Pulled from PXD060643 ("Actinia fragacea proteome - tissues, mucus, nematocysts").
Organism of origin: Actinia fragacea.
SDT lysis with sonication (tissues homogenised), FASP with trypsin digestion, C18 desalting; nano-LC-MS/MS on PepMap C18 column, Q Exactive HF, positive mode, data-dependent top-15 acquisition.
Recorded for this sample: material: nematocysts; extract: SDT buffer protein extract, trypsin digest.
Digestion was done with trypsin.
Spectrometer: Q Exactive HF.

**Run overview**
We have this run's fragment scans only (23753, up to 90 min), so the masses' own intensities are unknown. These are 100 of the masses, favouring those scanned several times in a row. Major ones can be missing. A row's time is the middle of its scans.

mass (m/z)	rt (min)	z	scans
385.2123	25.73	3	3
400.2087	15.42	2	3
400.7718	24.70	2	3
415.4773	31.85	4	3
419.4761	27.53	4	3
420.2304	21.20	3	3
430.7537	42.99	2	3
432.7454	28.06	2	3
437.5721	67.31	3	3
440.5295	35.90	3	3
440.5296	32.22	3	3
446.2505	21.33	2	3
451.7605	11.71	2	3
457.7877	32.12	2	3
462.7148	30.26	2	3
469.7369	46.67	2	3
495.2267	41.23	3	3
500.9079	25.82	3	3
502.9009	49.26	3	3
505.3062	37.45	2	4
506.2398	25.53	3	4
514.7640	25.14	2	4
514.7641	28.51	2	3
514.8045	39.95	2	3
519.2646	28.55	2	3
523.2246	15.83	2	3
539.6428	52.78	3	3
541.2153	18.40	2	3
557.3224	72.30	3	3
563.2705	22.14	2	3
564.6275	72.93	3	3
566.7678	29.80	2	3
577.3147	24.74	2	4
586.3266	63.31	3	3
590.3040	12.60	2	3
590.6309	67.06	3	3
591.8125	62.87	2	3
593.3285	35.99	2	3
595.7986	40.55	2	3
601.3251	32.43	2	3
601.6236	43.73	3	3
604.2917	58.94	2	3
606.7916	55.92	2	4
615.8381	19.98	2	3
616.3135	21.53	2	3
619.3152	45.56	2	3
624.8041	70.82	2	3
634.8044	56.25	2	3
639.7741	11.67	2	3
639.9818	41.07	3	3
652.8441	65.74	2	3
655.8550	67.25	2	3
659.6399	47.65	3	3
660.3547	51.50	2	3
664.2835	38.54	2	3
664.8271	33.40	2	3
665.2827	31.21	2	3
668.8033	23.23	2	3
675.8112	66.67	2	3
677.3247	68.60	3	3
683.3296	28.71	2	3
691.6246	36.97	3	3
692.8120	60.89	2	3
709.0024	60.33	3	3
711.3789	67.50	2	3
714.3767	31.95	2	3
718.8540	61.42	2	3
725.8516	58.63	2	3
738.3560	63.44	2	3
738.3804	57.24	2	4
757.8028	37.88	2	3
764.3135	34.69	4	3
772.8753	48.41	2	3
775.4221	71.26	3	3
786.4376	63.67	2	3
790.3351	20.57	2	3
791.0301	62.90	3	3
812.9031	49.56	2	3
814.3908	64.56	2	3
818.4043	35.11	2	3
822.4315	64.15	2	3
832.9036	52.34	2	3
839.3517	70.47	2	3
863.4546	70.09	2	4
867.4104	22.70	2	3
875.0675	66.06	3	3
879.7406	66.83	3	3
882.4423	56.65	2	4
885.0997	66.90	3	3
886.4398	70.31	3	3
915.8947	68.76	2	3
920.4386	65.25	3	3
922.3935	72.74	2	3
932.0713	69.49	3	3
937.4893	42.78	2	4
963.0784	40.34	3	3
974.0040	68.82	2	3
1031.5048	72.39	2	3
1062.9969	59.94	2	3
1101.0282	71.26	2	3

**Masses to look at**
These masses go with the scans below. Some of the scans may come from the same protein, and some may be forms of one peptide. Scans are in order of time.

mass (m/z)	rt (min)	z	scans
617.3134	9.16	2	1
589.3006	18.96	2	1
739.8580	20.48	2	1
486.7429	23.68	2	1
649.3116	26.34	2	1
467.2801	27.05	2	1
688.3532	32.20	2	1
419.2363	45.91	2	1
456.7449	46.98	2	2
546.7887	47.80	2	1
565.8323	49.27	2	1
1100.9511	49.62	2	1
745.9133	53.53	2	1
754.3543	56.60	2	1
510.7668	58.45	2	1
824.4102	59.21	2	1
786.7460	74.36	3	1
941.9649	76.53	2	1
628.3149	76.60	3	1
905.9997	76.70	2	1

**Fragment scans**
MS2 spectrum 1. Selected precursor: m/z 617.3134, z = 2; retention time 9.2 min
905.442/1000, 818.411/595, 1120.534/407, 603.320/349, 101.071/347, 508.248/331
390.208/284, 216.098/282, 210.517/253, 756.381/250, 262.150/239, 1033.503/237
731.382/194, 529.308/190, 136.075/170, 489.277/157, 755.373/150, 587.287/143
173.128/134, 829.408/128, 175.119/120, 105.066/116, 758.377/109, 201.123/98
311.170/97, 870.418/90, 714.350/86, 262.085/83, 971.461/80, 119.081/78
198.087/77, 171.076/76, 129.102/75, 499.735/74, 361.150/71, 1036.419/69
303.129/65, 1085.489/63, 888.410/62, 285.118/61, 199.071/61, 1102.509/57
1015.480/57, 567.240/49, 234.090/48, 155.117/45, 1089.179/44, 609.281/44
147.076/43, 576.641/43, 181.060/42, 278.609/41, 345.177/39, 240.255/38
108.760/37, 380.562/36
Assigned peaks: 175.119 is y1+, 262.150 is y2+, 390.208 is y3+, 489.277 is y4+, 603.320 is y5+, 731.382 is y6+, 818.411 is y7+, 905.442 is y8+, 1033.503 is y9+, 1120.534 is y10+, 201.123 is b2+, 714.350 is y6-NH3+, 888.410 is y8-NH3+, 508.248 is y9-H2O++, 311.170 is b3-H2O+, 173.128 is a2+, 198.087 is internal-SQ-H2O, 216.098 is internal-SQ, 285.118 is internal-SQS-H2O, 303.129 is internal-SQS, 101.071 is immonium Q
Putative IDs:
  ISQSSQNVQSR - almost certain

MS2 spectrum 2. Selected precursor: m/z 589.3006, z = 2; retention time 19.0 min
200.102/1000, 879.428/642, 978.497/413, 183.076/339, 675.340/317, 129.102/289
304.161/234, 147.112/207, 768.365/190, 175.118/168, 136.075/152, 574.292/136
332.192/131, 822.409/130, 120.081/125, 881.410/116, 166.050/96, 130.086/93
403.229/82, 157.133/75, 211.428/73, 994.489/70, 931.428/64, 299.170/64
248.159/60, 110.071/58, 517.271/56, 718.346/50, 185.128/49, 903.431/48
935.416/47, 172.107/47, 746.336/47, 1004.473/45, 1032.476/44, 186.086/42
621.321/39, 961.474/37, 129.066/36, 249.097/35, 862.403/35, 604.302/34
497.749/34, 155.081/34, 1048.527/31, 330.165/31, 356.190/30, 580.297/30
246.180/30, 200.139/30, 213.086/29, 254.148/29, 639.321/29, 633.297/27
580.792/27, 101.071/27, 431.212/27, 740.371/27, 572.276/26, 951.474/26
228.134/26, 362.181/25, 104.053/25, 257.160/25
Assigned peaks: 147.112 is y1+, 332.192 is y3+, 403.229 is y4+, 517.271 is y5+, 574.292 is y6+, 675.340 is y7+, 822.409 is y8+, 879.428 is y9+, 978.497 is y10+, 200.102 is b2+, 299.170 is b3+, 356.190 is b4+, 604.302 is b6+, 903.431 is b10+, 129.102 is y1-H2O+, 130.086 is y1-NH3+, 257.160 is y2-H2O+, 862.403 is y9-NH3+, 431.212 is y9-H2O++, 961.474 is y10-NH3+, 183.076 is b2-NH3+, 172.107 is a2+, 580.297 is parent-H2O++, 580.792 is parent-NH3++, 129.066 is internal-AG, 186.086 is internal-NA, 200.139 is internal-QV-CO, 228.134 is internal-QV, 101.071 is immonium Q, 120.081 is immonium F
Putative IDs:
  AQVGFTGNAGQK - almost certain
Likely co-fragmented peptide: RYVYGEYTK (2+, m/z 589.80): 248.159 is y2+, 639.321 is b5+, 768.365 is b6+, 931.428 is b7+, 1032.476 is b8+

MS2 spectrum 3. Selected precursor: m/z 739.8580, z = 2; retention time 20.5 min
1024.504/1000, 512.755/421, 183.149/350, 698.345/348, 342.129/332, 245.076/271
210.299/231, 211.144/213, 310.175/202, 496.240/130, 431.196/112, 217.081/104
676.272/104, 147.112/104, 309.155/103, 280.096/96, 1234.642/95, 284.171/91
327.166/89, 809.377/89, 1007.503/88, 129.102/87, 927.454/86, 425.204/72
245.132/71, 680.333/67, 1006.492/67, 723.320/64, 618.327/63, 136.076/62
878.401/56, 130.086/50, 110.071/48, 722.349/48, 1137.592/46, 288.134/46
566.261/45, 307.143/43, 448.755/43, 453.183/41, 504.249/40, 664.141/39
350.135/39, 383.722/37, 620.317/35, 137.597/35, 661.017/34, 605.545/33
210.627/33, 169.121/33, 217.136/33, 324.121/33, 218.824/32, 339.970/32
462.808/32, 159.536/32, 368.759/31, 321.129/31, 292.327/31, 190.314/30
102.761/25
Assigned peaks: 147.112 is y1+, 284.171 is y2+, 698.345 is y6+, 927.454 is y8+, 1024.504 is y9+, 512.755 is y9++, 1137.592 is y10+, 1234.642 is y11+, 245.076 is b2+, 342.129 is b3+, 129.102 is y1-H2O+, 130.086 is y1-NH3+, 680.333 is y6-H2O+, 809.377 is y7-NH3+, 1006.492 is y9-H2O+, 324.121 is b3-H2O+, 217.081 is a2+, 183.149 is internal-PL-CO, 211.144 is internal-PL, 309.155 is internal-PTQ-H2O, 327.166 is internal-PTQ, 110.071 is immonium H
Putative IDs:
  DEPLPTQPTSEHK - almost certain

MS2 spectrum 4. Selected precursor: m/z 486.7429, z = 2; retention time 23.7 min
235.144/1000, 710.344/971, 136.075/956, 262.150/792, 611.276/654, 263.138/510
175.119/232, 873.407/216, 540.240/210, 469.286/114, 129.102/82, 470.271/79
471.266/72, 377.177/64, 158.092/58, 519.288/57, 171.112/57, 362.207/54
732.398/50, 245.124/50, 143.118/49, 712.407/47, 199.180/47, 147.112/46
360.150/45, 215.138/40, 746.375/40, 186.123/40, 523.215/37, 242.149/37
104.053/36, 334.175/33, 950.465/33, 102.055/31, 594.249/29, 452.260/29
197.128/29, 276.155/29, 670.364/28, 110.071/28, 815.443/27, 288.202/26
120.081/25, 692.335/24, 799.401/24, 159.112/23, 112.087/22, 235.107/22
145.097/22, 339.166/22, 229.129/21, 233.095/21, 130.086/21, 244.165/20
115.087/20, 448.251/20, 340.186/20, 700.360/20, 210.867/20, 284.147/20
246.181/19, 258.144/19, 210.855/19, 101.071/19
Assigned peaks: 175.119 is y1+, 262.150 is y2+, 377.177 is y3+, 540.240 is y4+, 611.276 is y5+, 710.344 is y6+, 873.407 is y7+, 263.138 is b2+, 362.207 is b3+, 158.092 is y1-NH3+, 360.150 is y3-NH3+, 523.215 is y4-NH3+, 594.249 is y5-NH3+, 692.335 is y6-H2O+, 235.144 is a2+, 143.118 is internal-VA-CO, 171.112 is internal-VA, 235.107 is internal-AY, 334.175 is internal-YVA, 112.087 is immonium R-NH3, 136.075 is immonium Y
Putative IDs:
  VYVAYDSR - almost certain

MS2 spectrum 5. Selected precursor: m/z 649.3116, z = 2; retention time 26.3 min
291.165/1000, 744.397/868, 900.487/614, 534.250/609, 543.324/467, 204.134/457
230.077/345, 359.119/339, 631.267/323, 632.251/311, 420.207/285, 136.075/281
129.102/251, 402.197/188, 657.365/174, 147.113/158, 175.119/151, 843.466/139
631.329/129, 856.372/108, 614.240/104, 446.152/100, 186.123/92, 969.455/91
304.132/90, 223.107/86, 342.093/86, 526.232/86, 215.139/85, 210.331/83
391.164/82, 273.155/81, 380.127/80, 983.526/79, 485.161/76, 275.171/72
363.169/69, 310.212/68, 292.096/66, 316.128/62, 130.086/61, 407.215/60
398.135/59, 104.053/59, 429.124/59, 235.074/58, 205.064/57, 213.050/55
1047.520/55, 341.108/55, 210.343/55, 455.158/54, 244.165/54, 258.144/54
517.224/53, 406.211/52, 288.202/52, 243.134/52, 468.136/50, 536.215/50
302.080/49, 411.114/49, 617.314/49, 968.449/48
Assigned peaks: 175.119 is y1+, 288.202 is y2+, 543.324 is y5+, 657.365 is y6+, 744.397 is y7+, 843.466 is y8+, 900.487 is y9+, 1047.520 is y10+, 398.135 is b3+, 455.158 is b4+, 983.526 is y10-CH4SO+, 380.127 is b3-H2O+, 536.215 is b5-H2O+, 223.107 is a2+, 617.314 is parent-CH4SO++, 292.096 is internal-SM(ox)G, 304.132 is internal-M(ox)GV, 391.164 is internal-SM(ox)GV, 104.053 is immonium M, 136.075 is immonium Y
Putative IDs:
  YSM(ox)GVSNPSALR - almost certain

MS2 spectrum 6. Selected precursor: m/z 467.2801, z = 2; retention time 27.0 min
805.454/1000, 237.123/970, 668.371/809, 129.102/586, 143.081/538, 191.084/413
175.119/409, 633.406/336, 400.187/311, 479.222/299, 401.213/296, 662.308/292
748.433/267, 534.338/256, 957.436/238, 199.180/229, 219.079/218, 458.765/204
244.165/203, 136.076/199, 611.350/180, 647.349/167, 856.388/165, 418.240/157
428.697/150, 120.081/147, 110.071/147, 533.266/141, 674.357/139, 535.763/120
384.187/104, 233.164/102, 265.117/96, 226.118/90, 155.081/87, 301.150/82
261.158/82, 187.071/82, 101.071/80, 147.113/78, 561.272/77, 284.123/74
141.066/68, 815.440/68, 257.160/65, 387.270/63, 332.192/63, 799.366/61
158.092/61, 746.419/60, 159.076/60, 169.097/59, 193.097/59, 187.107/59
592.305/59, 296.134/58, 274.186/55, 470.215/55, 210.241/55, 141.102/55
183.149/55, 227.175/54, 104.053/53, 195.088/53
Assigned peaks: 175.119 is y1+, 274.186 is y2+, 387.270 is y3+, 534.338 is y4+, 633.406 is y5+, 748.433 is y6+, 805.454 is y7+, 301.150 is b3+, 158.092 is y1-NH3+, 257.160 is y2-NH3+, 169.097 is b2-NH3+, 284.123 is b3-NH3+, 458.765 is parent-NH3++, 120.081 is immonium F
Putative IDs:
  KGDVFLVR - almost certain
Likely co-fragmented peptide: SMLITGHEDGSVR (3+, m/z 467.90): 219.079 is b2+, 418.240 is y4+, 533.266 is y5+, 662.308 is y6+, 799.366 is y7+, 856.388 is y8+, 957.436 is y9+

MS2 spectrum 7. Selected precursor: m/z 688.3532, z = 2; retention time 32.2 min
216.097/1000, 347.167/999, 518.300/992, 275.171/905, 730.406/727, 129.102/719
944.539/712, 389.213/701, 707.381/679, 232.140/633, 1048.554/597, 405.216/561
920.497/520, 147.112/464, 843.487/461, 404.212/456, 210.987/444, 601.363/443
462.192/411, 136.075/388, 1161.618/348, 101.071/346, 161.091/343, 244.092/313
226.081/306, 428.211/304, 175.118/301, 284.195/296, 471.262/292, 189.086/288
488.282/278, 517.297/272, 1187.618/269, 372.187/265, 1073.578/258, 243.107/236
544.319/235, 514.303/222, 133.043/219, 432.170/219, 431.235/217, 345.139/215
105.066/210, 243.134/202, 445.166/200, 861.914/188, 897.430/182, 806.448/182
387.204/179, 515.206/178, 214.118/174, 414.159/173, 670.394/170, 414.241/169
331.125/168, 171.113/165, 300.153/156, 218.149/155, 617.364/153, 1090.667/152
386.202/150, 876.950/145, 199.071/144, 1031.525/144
Assigned peaks: 147.112 is y1+, 275.171 is y2+, 389.213 is y3+, 488.282 is y4+, 601.363 is y5+, 730.406 is y6+, 843.487 is y7+, 944.539 is y8+, 1073.578 is y9+, 1187.618 is y10+, 189.086 is b2+, 432.170 is b4+, 129.102 is y1-H2O+, 372.187 is y3-NH3+, 414.159 is b4-H2O+, 515.206 is b5-H2O+, 161.091 is a2+, 331.125 is internal-SNE, 345.139 is internal-NET, 101.071 is immonium Q
Putative IDs:
  TSNETIELVNQK - highly likely

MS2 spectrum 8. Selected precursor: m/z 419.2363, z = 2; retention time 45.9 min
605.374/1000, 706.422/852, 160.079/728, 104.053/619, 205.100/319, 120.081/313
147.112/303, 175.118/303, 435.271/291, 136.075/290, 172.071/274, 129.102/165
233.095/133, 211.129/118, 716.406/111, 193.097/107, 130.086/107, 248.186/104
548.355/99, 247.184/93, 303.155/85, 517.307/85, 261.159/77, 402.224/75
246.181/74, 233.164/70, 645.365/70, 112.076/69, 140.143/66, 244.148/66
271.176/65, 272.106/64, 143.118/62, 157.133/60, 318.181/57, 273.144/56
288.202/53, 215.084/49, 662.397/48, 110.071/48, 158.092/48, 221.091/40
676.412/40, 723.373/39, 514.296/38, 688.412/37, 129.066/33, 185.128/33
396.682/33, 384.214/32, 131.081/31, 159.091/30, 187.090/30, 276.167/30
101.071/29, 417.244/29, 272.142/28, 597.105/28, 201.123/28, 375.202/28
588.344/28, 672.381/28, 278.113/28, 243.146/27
Assigned peaks: 175.118 is y1+, 288.202 is y2+, 435.271 is y3+, 548.355 is y4+, 605.374 is y5+, 706.422 is y6+, 233.095 is b2+, 158.092 is y1-NH3+, 271.176 is y2-NH3+, 588.344 is y5-NH3+, 688.412 is y6-H2O+, 215.084 is b2-H2O+, 272.106 is b3-H2O+, 205.100 is a2+, 233.164 is internal-IF-CO, 261.159 is internal-IF, 318.181 is internal-GIF, 104.053 is immonium M, 120.081 is immonium F
Putative IDs:
  MTGIFLR - almost certain

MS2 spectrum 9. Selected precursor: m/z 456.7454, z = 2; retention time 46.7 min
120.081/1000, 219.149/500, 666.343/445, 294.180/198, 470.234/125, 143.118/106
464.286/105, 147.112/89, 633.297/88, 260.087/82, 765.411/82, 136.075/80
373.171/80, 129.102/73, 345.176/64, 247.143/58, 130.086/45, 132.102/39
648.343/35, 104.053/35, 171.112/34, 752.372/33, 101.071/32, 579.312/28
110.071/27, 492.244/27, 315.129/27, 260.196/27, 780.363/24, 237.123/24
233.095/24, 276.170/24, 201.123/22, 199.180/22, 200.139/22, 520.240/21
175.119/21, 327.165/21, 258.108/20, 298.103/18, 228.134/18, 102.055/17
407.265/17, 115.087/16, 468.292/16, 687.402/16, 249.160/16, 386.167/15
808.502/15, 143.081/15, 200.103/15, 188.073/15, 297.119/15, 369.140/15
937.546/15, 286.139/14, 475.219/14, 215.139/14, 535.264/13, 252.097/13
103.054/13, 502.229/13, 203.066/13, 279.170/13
Assigned peaks: 147.112 is y1+, 294.180 is y2+, 407.265 is y3+, 464.286 is y4+, 579.312 is y5+, 666.343 is y6+, 765.411 is y7+, 247.143 is b2+, 129.102 is y1-H2O+, 130.086 is y1-NH3+, 276.170 is y2-H2O+, 219.149 is a2+, 143.118 is internal-GL-CO, 171.112 is internal-GL, 203.066 is internal-SD, 260.087 is internal-SDG, 286.139 is internal-DGL, 373.171 is internal-SDGL, 120.081 is immonium F
Putative IDs:
  FVSDGLFK - almost certain

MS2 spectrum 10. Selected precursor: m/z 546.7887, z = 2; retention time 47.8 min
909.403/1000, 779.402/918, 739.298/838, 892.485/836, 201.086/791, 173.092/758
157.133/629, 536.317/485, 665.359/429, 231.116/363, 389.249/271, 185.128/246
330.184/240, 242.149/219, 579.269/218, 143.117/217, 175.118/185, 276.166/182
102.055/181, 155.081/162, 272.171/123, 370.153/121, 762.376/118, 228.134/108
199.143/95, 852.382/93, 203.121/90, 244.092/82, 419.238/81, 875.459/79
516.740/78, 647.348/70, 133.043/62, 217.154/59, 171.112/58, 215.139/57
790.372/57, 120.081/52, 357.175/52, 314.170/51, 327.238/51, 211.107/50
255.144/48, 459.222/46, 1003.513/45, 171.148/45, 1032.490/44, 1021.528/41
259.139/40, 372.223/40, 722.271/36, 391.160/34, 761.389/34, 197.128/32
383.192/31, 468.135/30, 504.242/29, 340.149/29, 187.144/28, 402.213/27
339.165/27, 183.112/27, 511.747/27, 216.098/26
Assigned peaks: 175.118 is y1+, 276.166 is y2+, 389.249 is y3+, 536.317 is y4+, 665.359 is y5+, 779.402 is y6+, 892.485 is y7+, 1021.528 is y8+, 201.086 is b2+, 314.170 is b3+, 259.139 is y2-NH3+, 372.223 is y3-NH3+, 647.348 is y5-H2O+, 761.389 is y6-H2O+, 762.376 is y6-NH3+, 875.459 is y7-NH3+, 1003.513 is y8-H2O+, 173.092 is a2+, 187.144 is internal-LT-CO, 197.128 is internal-LT-H2O, 215.139 is internal-LT, 216.098 is internal-NE-CO, 228.134 is internal-LN, 244.092 is internal-NE, 339.165 is internal-ELN-H2O, 357.175 is internal-ELN, 391.160 is internal-NEF, 504.242 is internal-LNEF, 102.055 is immonium E, 120.081 is immonium F
Putative IDs:
  AELNEFLTR - almost certain

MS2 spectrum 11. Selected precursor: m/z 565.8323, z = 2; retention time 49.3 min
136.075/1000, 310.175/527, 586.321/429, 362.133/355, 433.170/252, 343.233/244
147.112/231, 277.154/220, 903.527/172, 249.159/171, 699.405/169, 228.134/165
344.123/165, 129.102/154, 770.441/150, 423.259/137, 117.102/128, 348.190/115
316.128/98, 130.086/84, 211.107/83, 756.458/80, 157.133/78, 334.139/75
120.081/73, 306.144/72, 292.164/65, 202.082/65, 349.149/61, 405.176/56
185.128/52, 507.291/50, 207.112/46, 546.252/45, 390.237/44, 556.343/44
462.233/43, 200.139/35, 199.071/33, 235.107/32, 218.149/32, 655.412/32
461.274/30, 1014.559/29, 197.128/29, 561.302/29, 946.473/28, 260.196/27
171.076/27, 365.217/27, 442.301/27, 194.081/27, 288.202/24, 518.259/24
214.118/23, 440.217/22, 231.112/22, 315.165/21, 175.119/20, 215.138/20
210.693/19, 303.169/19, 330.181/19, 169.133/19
Assigned peaks: 147.112 is y1+, 343.233 is y3+, 442.301 is y4+, 556.343 is y5+, 655.412 is y6+, 756.458 is y7+, 903.527 is y8+, 228.134 is b2+, 129.102 is y1-H2O+, 130.086 is y1-NH3+, 1014.559 is y9-NH3+, 507.291 is y9-H2O++, 211.107 is b2-NH3+, 200.139 is a2+, 315.165 is internal-TVN, 330.181 is internal-FTV-H2O, 348.190 is internal-FTV, 462.233 is internal-FTVN, 120.081 is immonium F
Putative IDs:
  VQFTVNVPVK - almost certain

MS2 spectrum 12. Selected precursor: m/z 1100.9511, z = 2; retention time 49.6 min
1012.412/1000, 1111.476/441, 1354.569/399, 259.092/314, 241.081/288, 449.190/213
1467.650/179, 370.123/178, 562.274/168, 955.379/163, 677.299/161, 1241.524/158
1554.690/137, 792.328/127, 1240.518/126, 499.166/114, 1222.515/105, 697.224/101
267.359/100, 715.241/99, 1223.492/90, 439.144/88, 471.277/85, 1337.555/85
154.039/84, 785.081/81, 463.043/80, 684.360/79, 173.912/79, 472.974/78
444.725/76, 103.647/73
Assigned peaks: 449.190 is y4+, 562.274 is y5+, 677.299 is y6+, 792.328 is y7+, 955.379 is y8+, 1012.412 is y9+, 1111.476 is y10+, 1240.518 is y11+, 1354.569 is y12+, 1467.650 is y13+, 1554.690 is y14+, 259.092 is b2+, 1222.515 is y11-H2O+, 1223.492 is y11-NH3+, 1337.555 is y12-NH3+, 241.081 is b2-H2O+, 370.123 is b3-H2O+, 499.166 is b4-H2O+, 715.241 is b6-H2O+, 1241.524 is y11+ 13C
Putative IDs:
  EEEEESLNEVGYDDIGGC(cam)R at M+1 - almost certain

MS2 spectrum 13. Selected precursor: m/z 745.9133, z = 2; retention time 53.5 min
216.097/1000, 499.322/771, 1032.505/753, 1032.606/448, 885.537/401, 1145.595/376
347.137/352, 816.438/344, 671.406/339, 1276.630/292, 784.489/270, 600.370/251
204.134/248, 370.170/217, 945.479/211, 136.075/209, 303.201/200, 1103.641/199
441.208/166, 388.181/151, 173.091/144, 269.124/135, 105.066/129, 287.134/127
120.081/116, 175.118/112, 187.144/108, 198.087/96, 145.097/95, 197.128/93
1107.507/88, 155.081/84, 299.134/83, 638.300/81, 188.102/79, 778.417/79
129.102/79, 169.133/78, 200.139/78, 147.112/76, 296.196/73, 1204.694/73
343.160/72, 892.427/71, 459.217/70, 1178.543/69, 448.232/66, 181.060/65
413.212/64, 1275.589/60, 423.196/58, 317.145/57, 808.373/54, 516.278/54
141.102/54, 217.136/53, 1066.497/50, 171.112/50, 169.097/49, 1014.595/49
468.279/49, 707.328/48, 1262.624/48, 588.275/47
Assigned peaks: 147.112 is y1+, 204.134 is y2+, 303.201 is y3+, 499.322 is y5+, 600.370 is y6+, 671.406 is y7+, 784.489 is y8+, 885.537 is y9+, 1032.606 is y10+, 1103.641 is y11+, 1204.694 is y12+, 173.091 is b2+, 287.134 is b3+, 388.181 is b4+, 459.217 is b5+, 707.328 is b7+, 129.102 is y1-H2O+, 1014.595 is y10-H2O+, 155.081 is b2-H2O+, 269.124 is b3-H2O+, 370.170 is b4-H2O+, 441.208 is b5-H2O+, 588.275 is b6-H2O+, 145.097 is a2+, 169.133 is internal-PV-CO, 197.128 is internal-PV, 296.196 is internal-PVV, 299.134 is internal-TNT-H2O, 317.145 is internal-TNT, 120.081 is immonium F
Putative IDs:
  ATNTAFTLATPVVGK - almost certain
Likely co-fragmented peptide: SQMLSEAPSILC(cam)R (2+, m/z 746.37): 175.118 is y1+, 216.097 is b2+, 347.137 is b3+, 448.232 is y3+, 816.438 is y7+, 945.479 is y8+, 1032.505 is y9+, 1145.595 is y10+, 1276.630 is y11+

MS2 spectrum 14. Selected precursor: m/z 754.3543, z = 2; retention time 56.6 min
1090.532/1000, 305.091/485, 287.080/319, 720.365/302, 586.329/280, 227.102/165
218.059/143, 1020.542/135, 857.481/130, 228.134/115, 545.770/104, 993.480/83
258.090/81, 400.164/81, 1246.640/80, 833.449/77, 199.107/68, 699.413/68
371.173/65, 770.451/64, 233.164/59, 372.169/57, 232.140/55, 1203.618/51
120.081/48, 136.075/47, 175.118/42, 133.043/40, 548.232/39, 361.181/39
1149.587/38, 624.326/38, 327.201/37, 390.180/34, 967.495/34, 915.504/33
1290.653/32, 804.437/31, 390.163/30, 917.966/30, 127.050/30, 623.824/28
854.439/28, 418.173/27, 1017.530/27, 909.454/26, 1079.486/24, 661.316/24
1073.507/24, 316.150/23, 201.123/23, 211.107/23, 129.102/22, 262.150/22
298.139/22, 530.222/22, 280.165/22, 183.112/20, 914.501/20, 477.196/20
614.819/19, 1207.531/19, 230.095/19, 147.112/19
Assigned peaks: 175.118 is y1+, 232.140 is y2+, 361.181 is y3+, 720.365 is y6+, 833.449 is y7+, 993.480 is y8+, 1090.532 is y9+, 545.770 is y9++, 1203.618 is y10+, 1290.653 is y11+, 218.059 is b2+, 305.091 is b3+, 418.173 is b4+, 1073.507 is y9-NH3+, 287.080 is b3-H2O+, 400.164 is b4-H2O+, 133.043 is a1+, 390.180 is a4+, 183.112 is internal-SL-H2O, 201.123 is internal-SL, 230.095 is internal-PC(cam)-CO, 258.090 is internal-PC(cam), 371.173 is internal-LPC(cam), 136.075 is immonium Y
Putative IDs:
  C(cam)GSLPC(cam)LPYVEGR - almost certain
Likely co-fragmented peptide: LFPEYSAIPVQSR (2+, m/z 753.90): 262.150 is y2+, 586.329 is y5+, 699.413 is y6+, 770.451 is y7+, 857.481 is y8+, 1020.542 is y9+, 1149.587 is y10+, 1246.640 is y11+

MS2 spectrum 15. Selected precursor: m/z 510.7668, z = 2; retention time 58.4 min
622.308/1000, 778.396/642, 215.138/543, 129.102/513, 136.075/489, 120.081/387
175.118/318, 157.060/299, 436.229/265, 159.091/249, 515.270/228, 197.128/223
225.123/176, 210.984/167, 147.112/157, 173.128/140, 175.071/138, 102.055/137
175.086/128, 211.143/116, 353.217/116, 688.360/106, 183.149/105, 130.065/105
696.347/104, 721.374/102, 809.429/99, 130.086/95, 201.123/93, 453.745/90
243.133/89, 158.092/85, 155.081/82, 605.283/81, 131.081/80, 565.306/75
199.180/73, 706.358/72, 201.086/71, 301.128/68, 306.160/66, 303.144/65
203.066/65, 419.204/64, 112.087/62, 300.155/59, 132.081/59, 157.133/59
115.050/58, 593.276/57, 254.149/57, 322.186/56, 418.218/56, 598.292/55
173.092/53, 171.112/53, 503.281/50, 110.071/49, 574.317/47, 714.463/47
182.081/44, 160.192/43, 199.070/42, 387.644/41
Assigned peaks: 175.118 is y1+, 322.186 is y2+, 436.229 is y3+, 622.308 is y4+, 721.374 is y5+, 778.396 is y6+, 243.133 is b2+, 300.155 is b3+, 158.092 is y1-NH3+, 418.218 is y3-H2O+, 419.204 is y3-NH3+, 605.283 is y4-NH3+, 303.144 is y4-NH3++, 225.123 is b2-H2O+, 102.055 is a1+, 215.138 is a2+, 171.112 is internal-LG, 301.128 is internal-WN, 112.087 is immonium R-NH3, 120.081 is immonium F, 159.091 is immonium W
Putative IDs:
  ELGVWNFR - almost certain

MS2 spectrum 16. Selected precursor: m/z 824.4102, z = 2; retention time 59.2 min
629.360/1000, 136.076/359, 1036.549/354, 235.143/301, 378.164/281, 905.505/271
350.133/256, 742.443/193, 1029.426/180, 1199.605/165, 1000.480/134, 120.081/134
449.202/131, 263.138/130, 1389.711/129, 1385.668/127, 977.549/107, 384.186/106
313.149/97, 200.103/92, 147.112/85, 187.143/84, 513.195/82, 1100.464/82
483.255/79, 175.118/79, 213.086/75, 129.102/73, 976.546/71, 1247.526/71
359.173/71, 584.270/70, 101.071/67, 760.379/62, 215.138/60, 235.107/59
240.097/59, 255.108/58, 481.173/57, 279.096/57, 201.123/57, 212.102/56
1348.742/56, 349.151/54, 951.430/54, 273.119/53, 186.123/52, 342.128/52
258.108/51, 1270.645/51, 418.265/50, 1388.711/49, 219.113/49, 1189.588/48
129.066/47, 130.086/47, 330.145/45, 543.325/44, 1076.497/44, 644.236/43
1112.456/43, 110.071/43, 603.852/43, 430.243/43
Assigned peaks: 147.112 is y1+, 418.265 is y4+, 629.360 is y6+, 742.443 is y7+, 905.505 is y8+, 1036.549 is y9+, 1199.605 is y10+, 1270.645 is y11+, 1385.668 is y12+, 263.138 is b2+, 378.164 is b3+, 449.202 is b4+, 129.102 is y1-H2O+, 130.086 is y1-NH3+, 235.143 is a2+, 212.102 is internal-PN, 235.107 is internal-AY, 279.096 is internal-YD, 313.149 is internal-PNT, 350.133 is internal-YDA, 384.186 is internal-PNTA, 481.173 is internal-DAYM, 483.255 is internal-PNTAV, 513.195 is internal-YDAY, 136.076 is immonium Y
Putative IDs:
  VYDAYMYIPNTAVK - almost certain

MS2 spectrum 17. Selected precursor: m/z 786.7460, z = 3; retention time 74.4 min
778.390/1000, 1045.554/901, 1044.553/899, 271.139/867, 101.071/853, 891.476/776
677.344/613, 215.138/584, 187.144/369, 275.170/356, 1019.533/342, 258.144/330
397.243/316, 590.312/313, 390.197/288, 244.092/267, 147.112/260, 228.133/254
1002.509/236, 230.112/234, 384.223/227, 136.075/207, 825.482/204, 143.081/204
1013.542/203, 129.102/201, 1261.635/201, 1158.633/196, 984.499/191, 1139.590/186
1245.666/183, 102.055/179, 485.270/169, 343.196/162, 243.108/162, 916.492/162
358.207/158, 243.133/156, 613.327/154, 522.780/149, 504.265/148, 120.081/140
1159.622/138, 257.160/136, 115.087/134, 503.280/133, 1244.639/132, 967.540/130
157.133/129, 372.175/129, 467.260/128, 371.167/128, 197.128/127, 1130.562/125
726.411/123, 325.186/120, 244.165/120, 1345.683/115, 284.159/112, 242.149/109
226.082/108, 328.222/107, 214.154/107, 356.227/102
Assigned peaks: 147.112 is y1+, 275.170 is y2+, 390.197 is y3+, 503.280 is y4+, 590.312 is y5+, 677.344 is y6+, 778.390 is y7+, 891.476 is y8+, 1019.533 is y9+, 1261.635 is y11+, 143.081 is b2+, 271.139 is b3+, 384.223 is b4+, 485.270 is b5+, 613.327 is b6+, 726.411 is b7+, 984.499 is b9+, 129.102 is y1-H2O+, 257.160 is y2-H2O+, 258.144 is y2-NH3+, 1002.509 is y9-NH3+, 1130.562 is y10-NH3+, 467.260 is b5-H2O+, 115.087 is a2+, 356.227 is a4+, 187.144 is internal-IT-CO, 197.128 is internal-IT-H2O, 214.154 is internal-QI-CO, 215.138 is internal-IT, 228.133 is internal-LN, 230.112 is internal-TQ, 242.149 is internal-QI, 243.108 is internal-NQ, 243.133 is internal-LE, 244.092 is internal-DQ, 325.186 is internal-QIT-H2O, 343.196 is internal-QIT, 371.167 is internal-NQQ, 372.175 is internal-LEE, 101.071 is immonium Q, 102.055 is immonium E
Putative IDs:
  AAQITQLEELNQQLTSSLDQK - almost certain

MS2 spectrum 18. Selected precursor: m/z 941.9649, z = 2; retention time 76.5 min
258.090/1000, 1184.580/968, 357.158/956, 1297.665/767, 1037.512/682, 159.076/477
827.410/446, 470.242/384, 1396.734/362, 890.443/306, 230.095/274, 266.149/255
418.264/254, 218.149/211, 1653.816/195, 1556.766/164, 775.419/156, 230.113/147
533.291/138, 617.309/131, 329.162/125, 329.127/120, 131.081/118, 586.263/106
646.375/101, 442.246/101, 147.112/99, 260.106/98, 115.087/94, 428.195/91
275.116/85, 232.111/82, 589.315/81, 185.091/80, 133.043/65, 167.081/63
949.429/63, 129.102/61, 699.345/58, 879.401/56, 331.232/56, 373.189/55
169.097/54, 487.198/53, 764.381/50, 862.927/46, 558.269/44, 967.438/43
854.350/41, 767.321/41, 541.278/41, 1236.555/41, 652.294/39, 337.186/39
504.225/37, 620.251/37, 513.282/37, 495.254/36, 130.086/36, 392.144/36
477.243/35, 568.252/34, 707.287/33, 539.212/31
Assigned peaks: 147.112 is y1+, 218.149 is y2+, 331.232 is y3+, 418.264 is y4+, 533.291 is y5+, 646.375 is y6+, 775.419 is y7+, 890.443 is y8+, 1037.512 is y9+, 1184.580 is y10+, 1297.665 is y11+, 1396.734 is y12+, 1556.766 is y13+, 1653.816 is y14+, 827.410 is y14++, 862.927 is y15++, 159.076 is b2+, 230.113 is b3+, 487.198 is b5+, 586.263 is b6+, 699.345 is b7+, 129.102 is y1-H2O+, 130.086 is y1-NH3+, 568.252 is b6-H2O+, 131.081 is a2+, 558.269 is a6+, 169.097 is internal-AP, 230.095 is internal-PC(cam)-CO, 232.111 is internal-C(cam)V-CO, 258.090 is internal-PC(cam), 260.106 is internal-C(cam)V, 329.127 is internal-APC(cam), 357.158 is internal-PC(cam)V, 373.189 is internal-C(cam)VL, 392.144 is internal-FDE, 428.195 is internal-APC(cam)V, 470.242 is internal-PC(cam)VL, 539.212 is internal-FFDE, 617.309 is internal-PC(cam)VLF, 764.381 is internal-PC(cam)VLFF, 133.043 is immonium C(cam)
Putative IDs:
  SAAPC(cam)VLFFDELDSIAK - almost certain

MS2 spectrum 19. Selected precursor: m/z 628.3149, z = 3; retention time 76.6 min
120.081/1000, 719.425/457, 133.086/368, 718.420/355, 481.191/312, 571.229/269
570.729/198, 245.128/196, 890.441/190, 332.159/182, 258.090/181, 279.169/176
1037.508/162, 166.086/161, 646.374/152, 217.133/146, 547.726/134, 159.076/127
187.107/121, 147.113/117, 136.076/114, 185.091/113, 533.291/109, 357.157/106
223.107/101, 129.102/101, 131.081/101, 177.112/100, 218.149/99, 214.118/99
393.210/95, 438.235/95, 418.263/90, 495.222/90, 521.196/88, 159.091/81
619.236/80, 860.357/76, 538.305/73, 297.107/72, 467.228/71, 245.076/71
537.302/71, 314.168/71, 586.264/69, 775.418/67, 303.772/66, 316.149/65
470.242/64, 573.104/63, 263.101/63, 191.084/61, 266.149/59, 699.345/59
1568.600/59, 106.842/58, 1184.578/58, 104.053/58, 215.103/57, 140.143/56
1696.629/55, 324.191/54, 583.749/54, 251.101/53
The same neutral mass as scan 18, at another charge and at about the same time. The peaks in common include that scan's y2+, y4+, y5+, y6+, y7+, y8+, y9+ and y10+.
Assigned peaks: 147.113 is y1+, 218.149 is y2+, 418.263 is y4+, 533.291 is y5+, 646.374 is y6+, 775.418 is y7+, 890.441 is y8+, 1037.508 is y9+, 1184.578 is y10+, 159.076 is b2+, 586.264 is b6+, 699.345 is b7+, 129.102 is y1-H2O+, 131.081 is a2+, 316.149 is internal-LDS, 357.157 is internal-PC(cam)V, 470.242 is internal-PC(cam)VL, 120.081 is immonium F
Putative IDs:
  SAAPC(cam)VLFFDELDSIAK - almost certain

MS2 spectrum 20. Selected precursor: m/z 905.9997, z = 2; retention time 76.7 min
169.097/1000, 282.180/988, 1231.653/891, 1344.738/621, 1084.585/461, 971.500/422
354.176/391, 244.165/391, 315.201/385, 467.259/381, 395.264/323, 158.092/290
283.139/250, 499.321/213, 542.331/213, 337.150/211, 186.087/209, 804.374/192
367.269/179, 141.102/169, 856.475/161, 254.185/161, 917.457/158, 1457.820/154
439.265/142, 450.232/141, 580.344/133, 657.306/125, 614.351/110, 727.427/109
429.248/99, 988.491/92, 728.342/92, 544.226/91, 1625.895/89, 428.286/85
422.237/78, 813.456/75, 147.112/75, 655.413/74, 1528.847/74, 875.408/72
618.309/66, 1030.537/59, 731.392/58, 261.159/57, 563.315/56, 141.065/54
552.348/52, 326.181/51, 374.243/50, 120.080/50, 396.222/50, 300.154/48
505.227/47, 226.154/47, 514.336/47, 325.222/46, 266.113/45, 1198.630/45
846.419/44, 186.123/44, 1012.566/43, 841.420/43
Assigned peaks: 147.112 is y1+, 244.165 is y2+, 315.201 is y3+, 428.286 is y4+, 499.321 is y5+, 614.351 is y6+, 856.475 is y8+, 971.500 is y9+, 1231.653 is y11+, 1344.738 is y12+, 1457.820 is y13+, 1528.847 is y14+, 1625.895 is y15+, 813.456 is y15++, 186.087 is b2+, 283.139 is b3+, 354.176 is b4+, 467.259 is b5+, 580.344 is b6+, 226.154 is y2-H2O+, 266.113 is b3-NH3+, 337.150 is b4-NH3+, 450.232 is b5-NH3+, 563.315 is b6-NH3+, 158.092 is a2+, 326.181 is a4+, 439.265 is a5+, 552.348 is a6+, 141.102 is internal-AP-CO, 169.097 is internal-AP, 261.159 is internal-IF, 282.180 is internal-PAI, 300.154 is internal-IDA, 374.243 is internal-IIF, 395.264 is internal-PAII, 505.227 is internal-FIDE, 542.331 is internal-PAIIF, 655.413 is internal-PAIIFI, 120.080 is immonium F
Putative IDs:
  NAPAIIFIDEIDAIAPK - almost certain

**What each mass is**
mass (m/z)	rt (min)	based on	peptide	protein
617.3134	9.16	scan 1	ISQSSQNVQSR	non-specific serine/threonine protein kinase (A0A6P8IWV1)
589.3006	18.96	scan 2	AQVGFTGNAGQK	Metalloendopeptidase (A0A6P8I0J0)
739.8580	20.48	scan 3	DEPLPTQPTSEHK	40S ribosomal protein S3 (A0A6P8IHX1)
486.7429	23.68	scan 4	VYVAYDSR	Uncharacterized protein LOC116303657 (A0A6P8IQB0)
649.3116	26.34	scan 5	YSM(ox)GVSNPSALR	vesicle-fusing ATPase (A0A6P8IMB3)
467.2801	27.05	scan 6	KGDVFLVR	vesicle-fusing ATPase (A0A6P8IMB3)
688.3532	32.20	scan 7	TSNETIELVNQK	non-specific serine/threonine protein kinase (A0A6P8IWV1)
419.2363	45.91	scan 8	MTGIFLR	Uncharacterized protein LOC116303657 (A0A6P8IQB0)
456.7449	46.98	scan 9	FVSDGLFK	40S ribosomal protein S3 (A0A6P8IHX1)
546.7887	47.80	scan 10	AELNEFLTR	40S ribosomal protein S3 (A0A6P8IHX1)
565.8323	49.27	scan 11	VQFTVNVPVK	Uncharacterized protein LOC116303657 (A0A6P8IQB0)
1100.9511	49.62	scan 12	EEEEESLNEVGYDDIGGC(cam)R at M+1	vesicle-fusing ATPase (A0A6P8IMB3)
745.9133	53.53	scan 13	ATNTAFTLATPVVGK	Uncharacterized protein LOC116290565 (A0A6P8HLJ6)
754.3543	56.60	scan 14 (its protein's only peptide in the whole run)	C(cam)GSLPC(cam)LPYVEGR	Short-chain collagen C4-like (A0A6P8J2E4) (rests on one peptide)
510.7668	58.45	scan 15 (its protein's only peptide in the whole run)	ELGVWNFR	Uncharacterized protein LOC116287189 (A0A6P8HAJ1) (rests on one peptide)
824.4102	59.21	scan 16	VYDAYMYIPNTAVK	Uncharacterized protein LOC116290565 (A0A6P8HLJ6)
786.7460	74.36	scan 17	AAQITQLEELNQQLTSSLDQK	non-specific serine/threonine protein kinase (A0A6P8IWV1)
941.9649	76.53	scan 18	SAAPC(cam)VLFFDELDSIAK	vesicle-fusing ATPase (A0A6P8IMB3)
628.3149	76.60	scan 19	SAAPC(cam)VLFFDELDSIAK	vesicle-fusing ATPase (A0A6P8IMB3)
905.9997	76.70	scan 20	NAPAIIFIDEIDAIAPK	vesicle-fusing ATPase (A0A6P8IMB3)

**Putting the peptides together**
- Scans 1, 7 and 17: 3 peptides of non-specific serine/threonine protein kinase (LOC116305730, A0A6P8IWV1, Actinia tenebrosa). These scans cover residues 425-436, 538-548 and 957-977 of its 1397 residues.
- Scans 3, 9 and 10: 3 peptides of 40S ribosomal protein S3 (LOC116301252, A0A6P8IHX1, Actinia tenebrosa). These scans cover residues 11-27 and 215-227 of its 236 residues.
- Scans 4, 8 and 11: 3 peptides of Uncharacterized protein LOC116303657 (LOC116303657, A0A6P8IQB0, Actinia tenebrosa). These scans cover residues 140-146 and 209-226 of its 296 residues.
- Scans 5, 6, 12, 18, 19 and 20: 5 peptides of vesicle-fusing ATPase (LOC116302752, A0A6P8IMB3, Actinia tenebrosa). These scans cover residues 143-150, 187-205, 291-307, 449-460 and 563-579 of its 806 residues.
- Scans 13 and 16: 2 peptides of Uncharacterized protein LOC116290565 (LOC116290565, A0A6P8HLJ6, Actinia tenebrosa). These scans cover residues 80-94 and 251-264 of its 371 residues.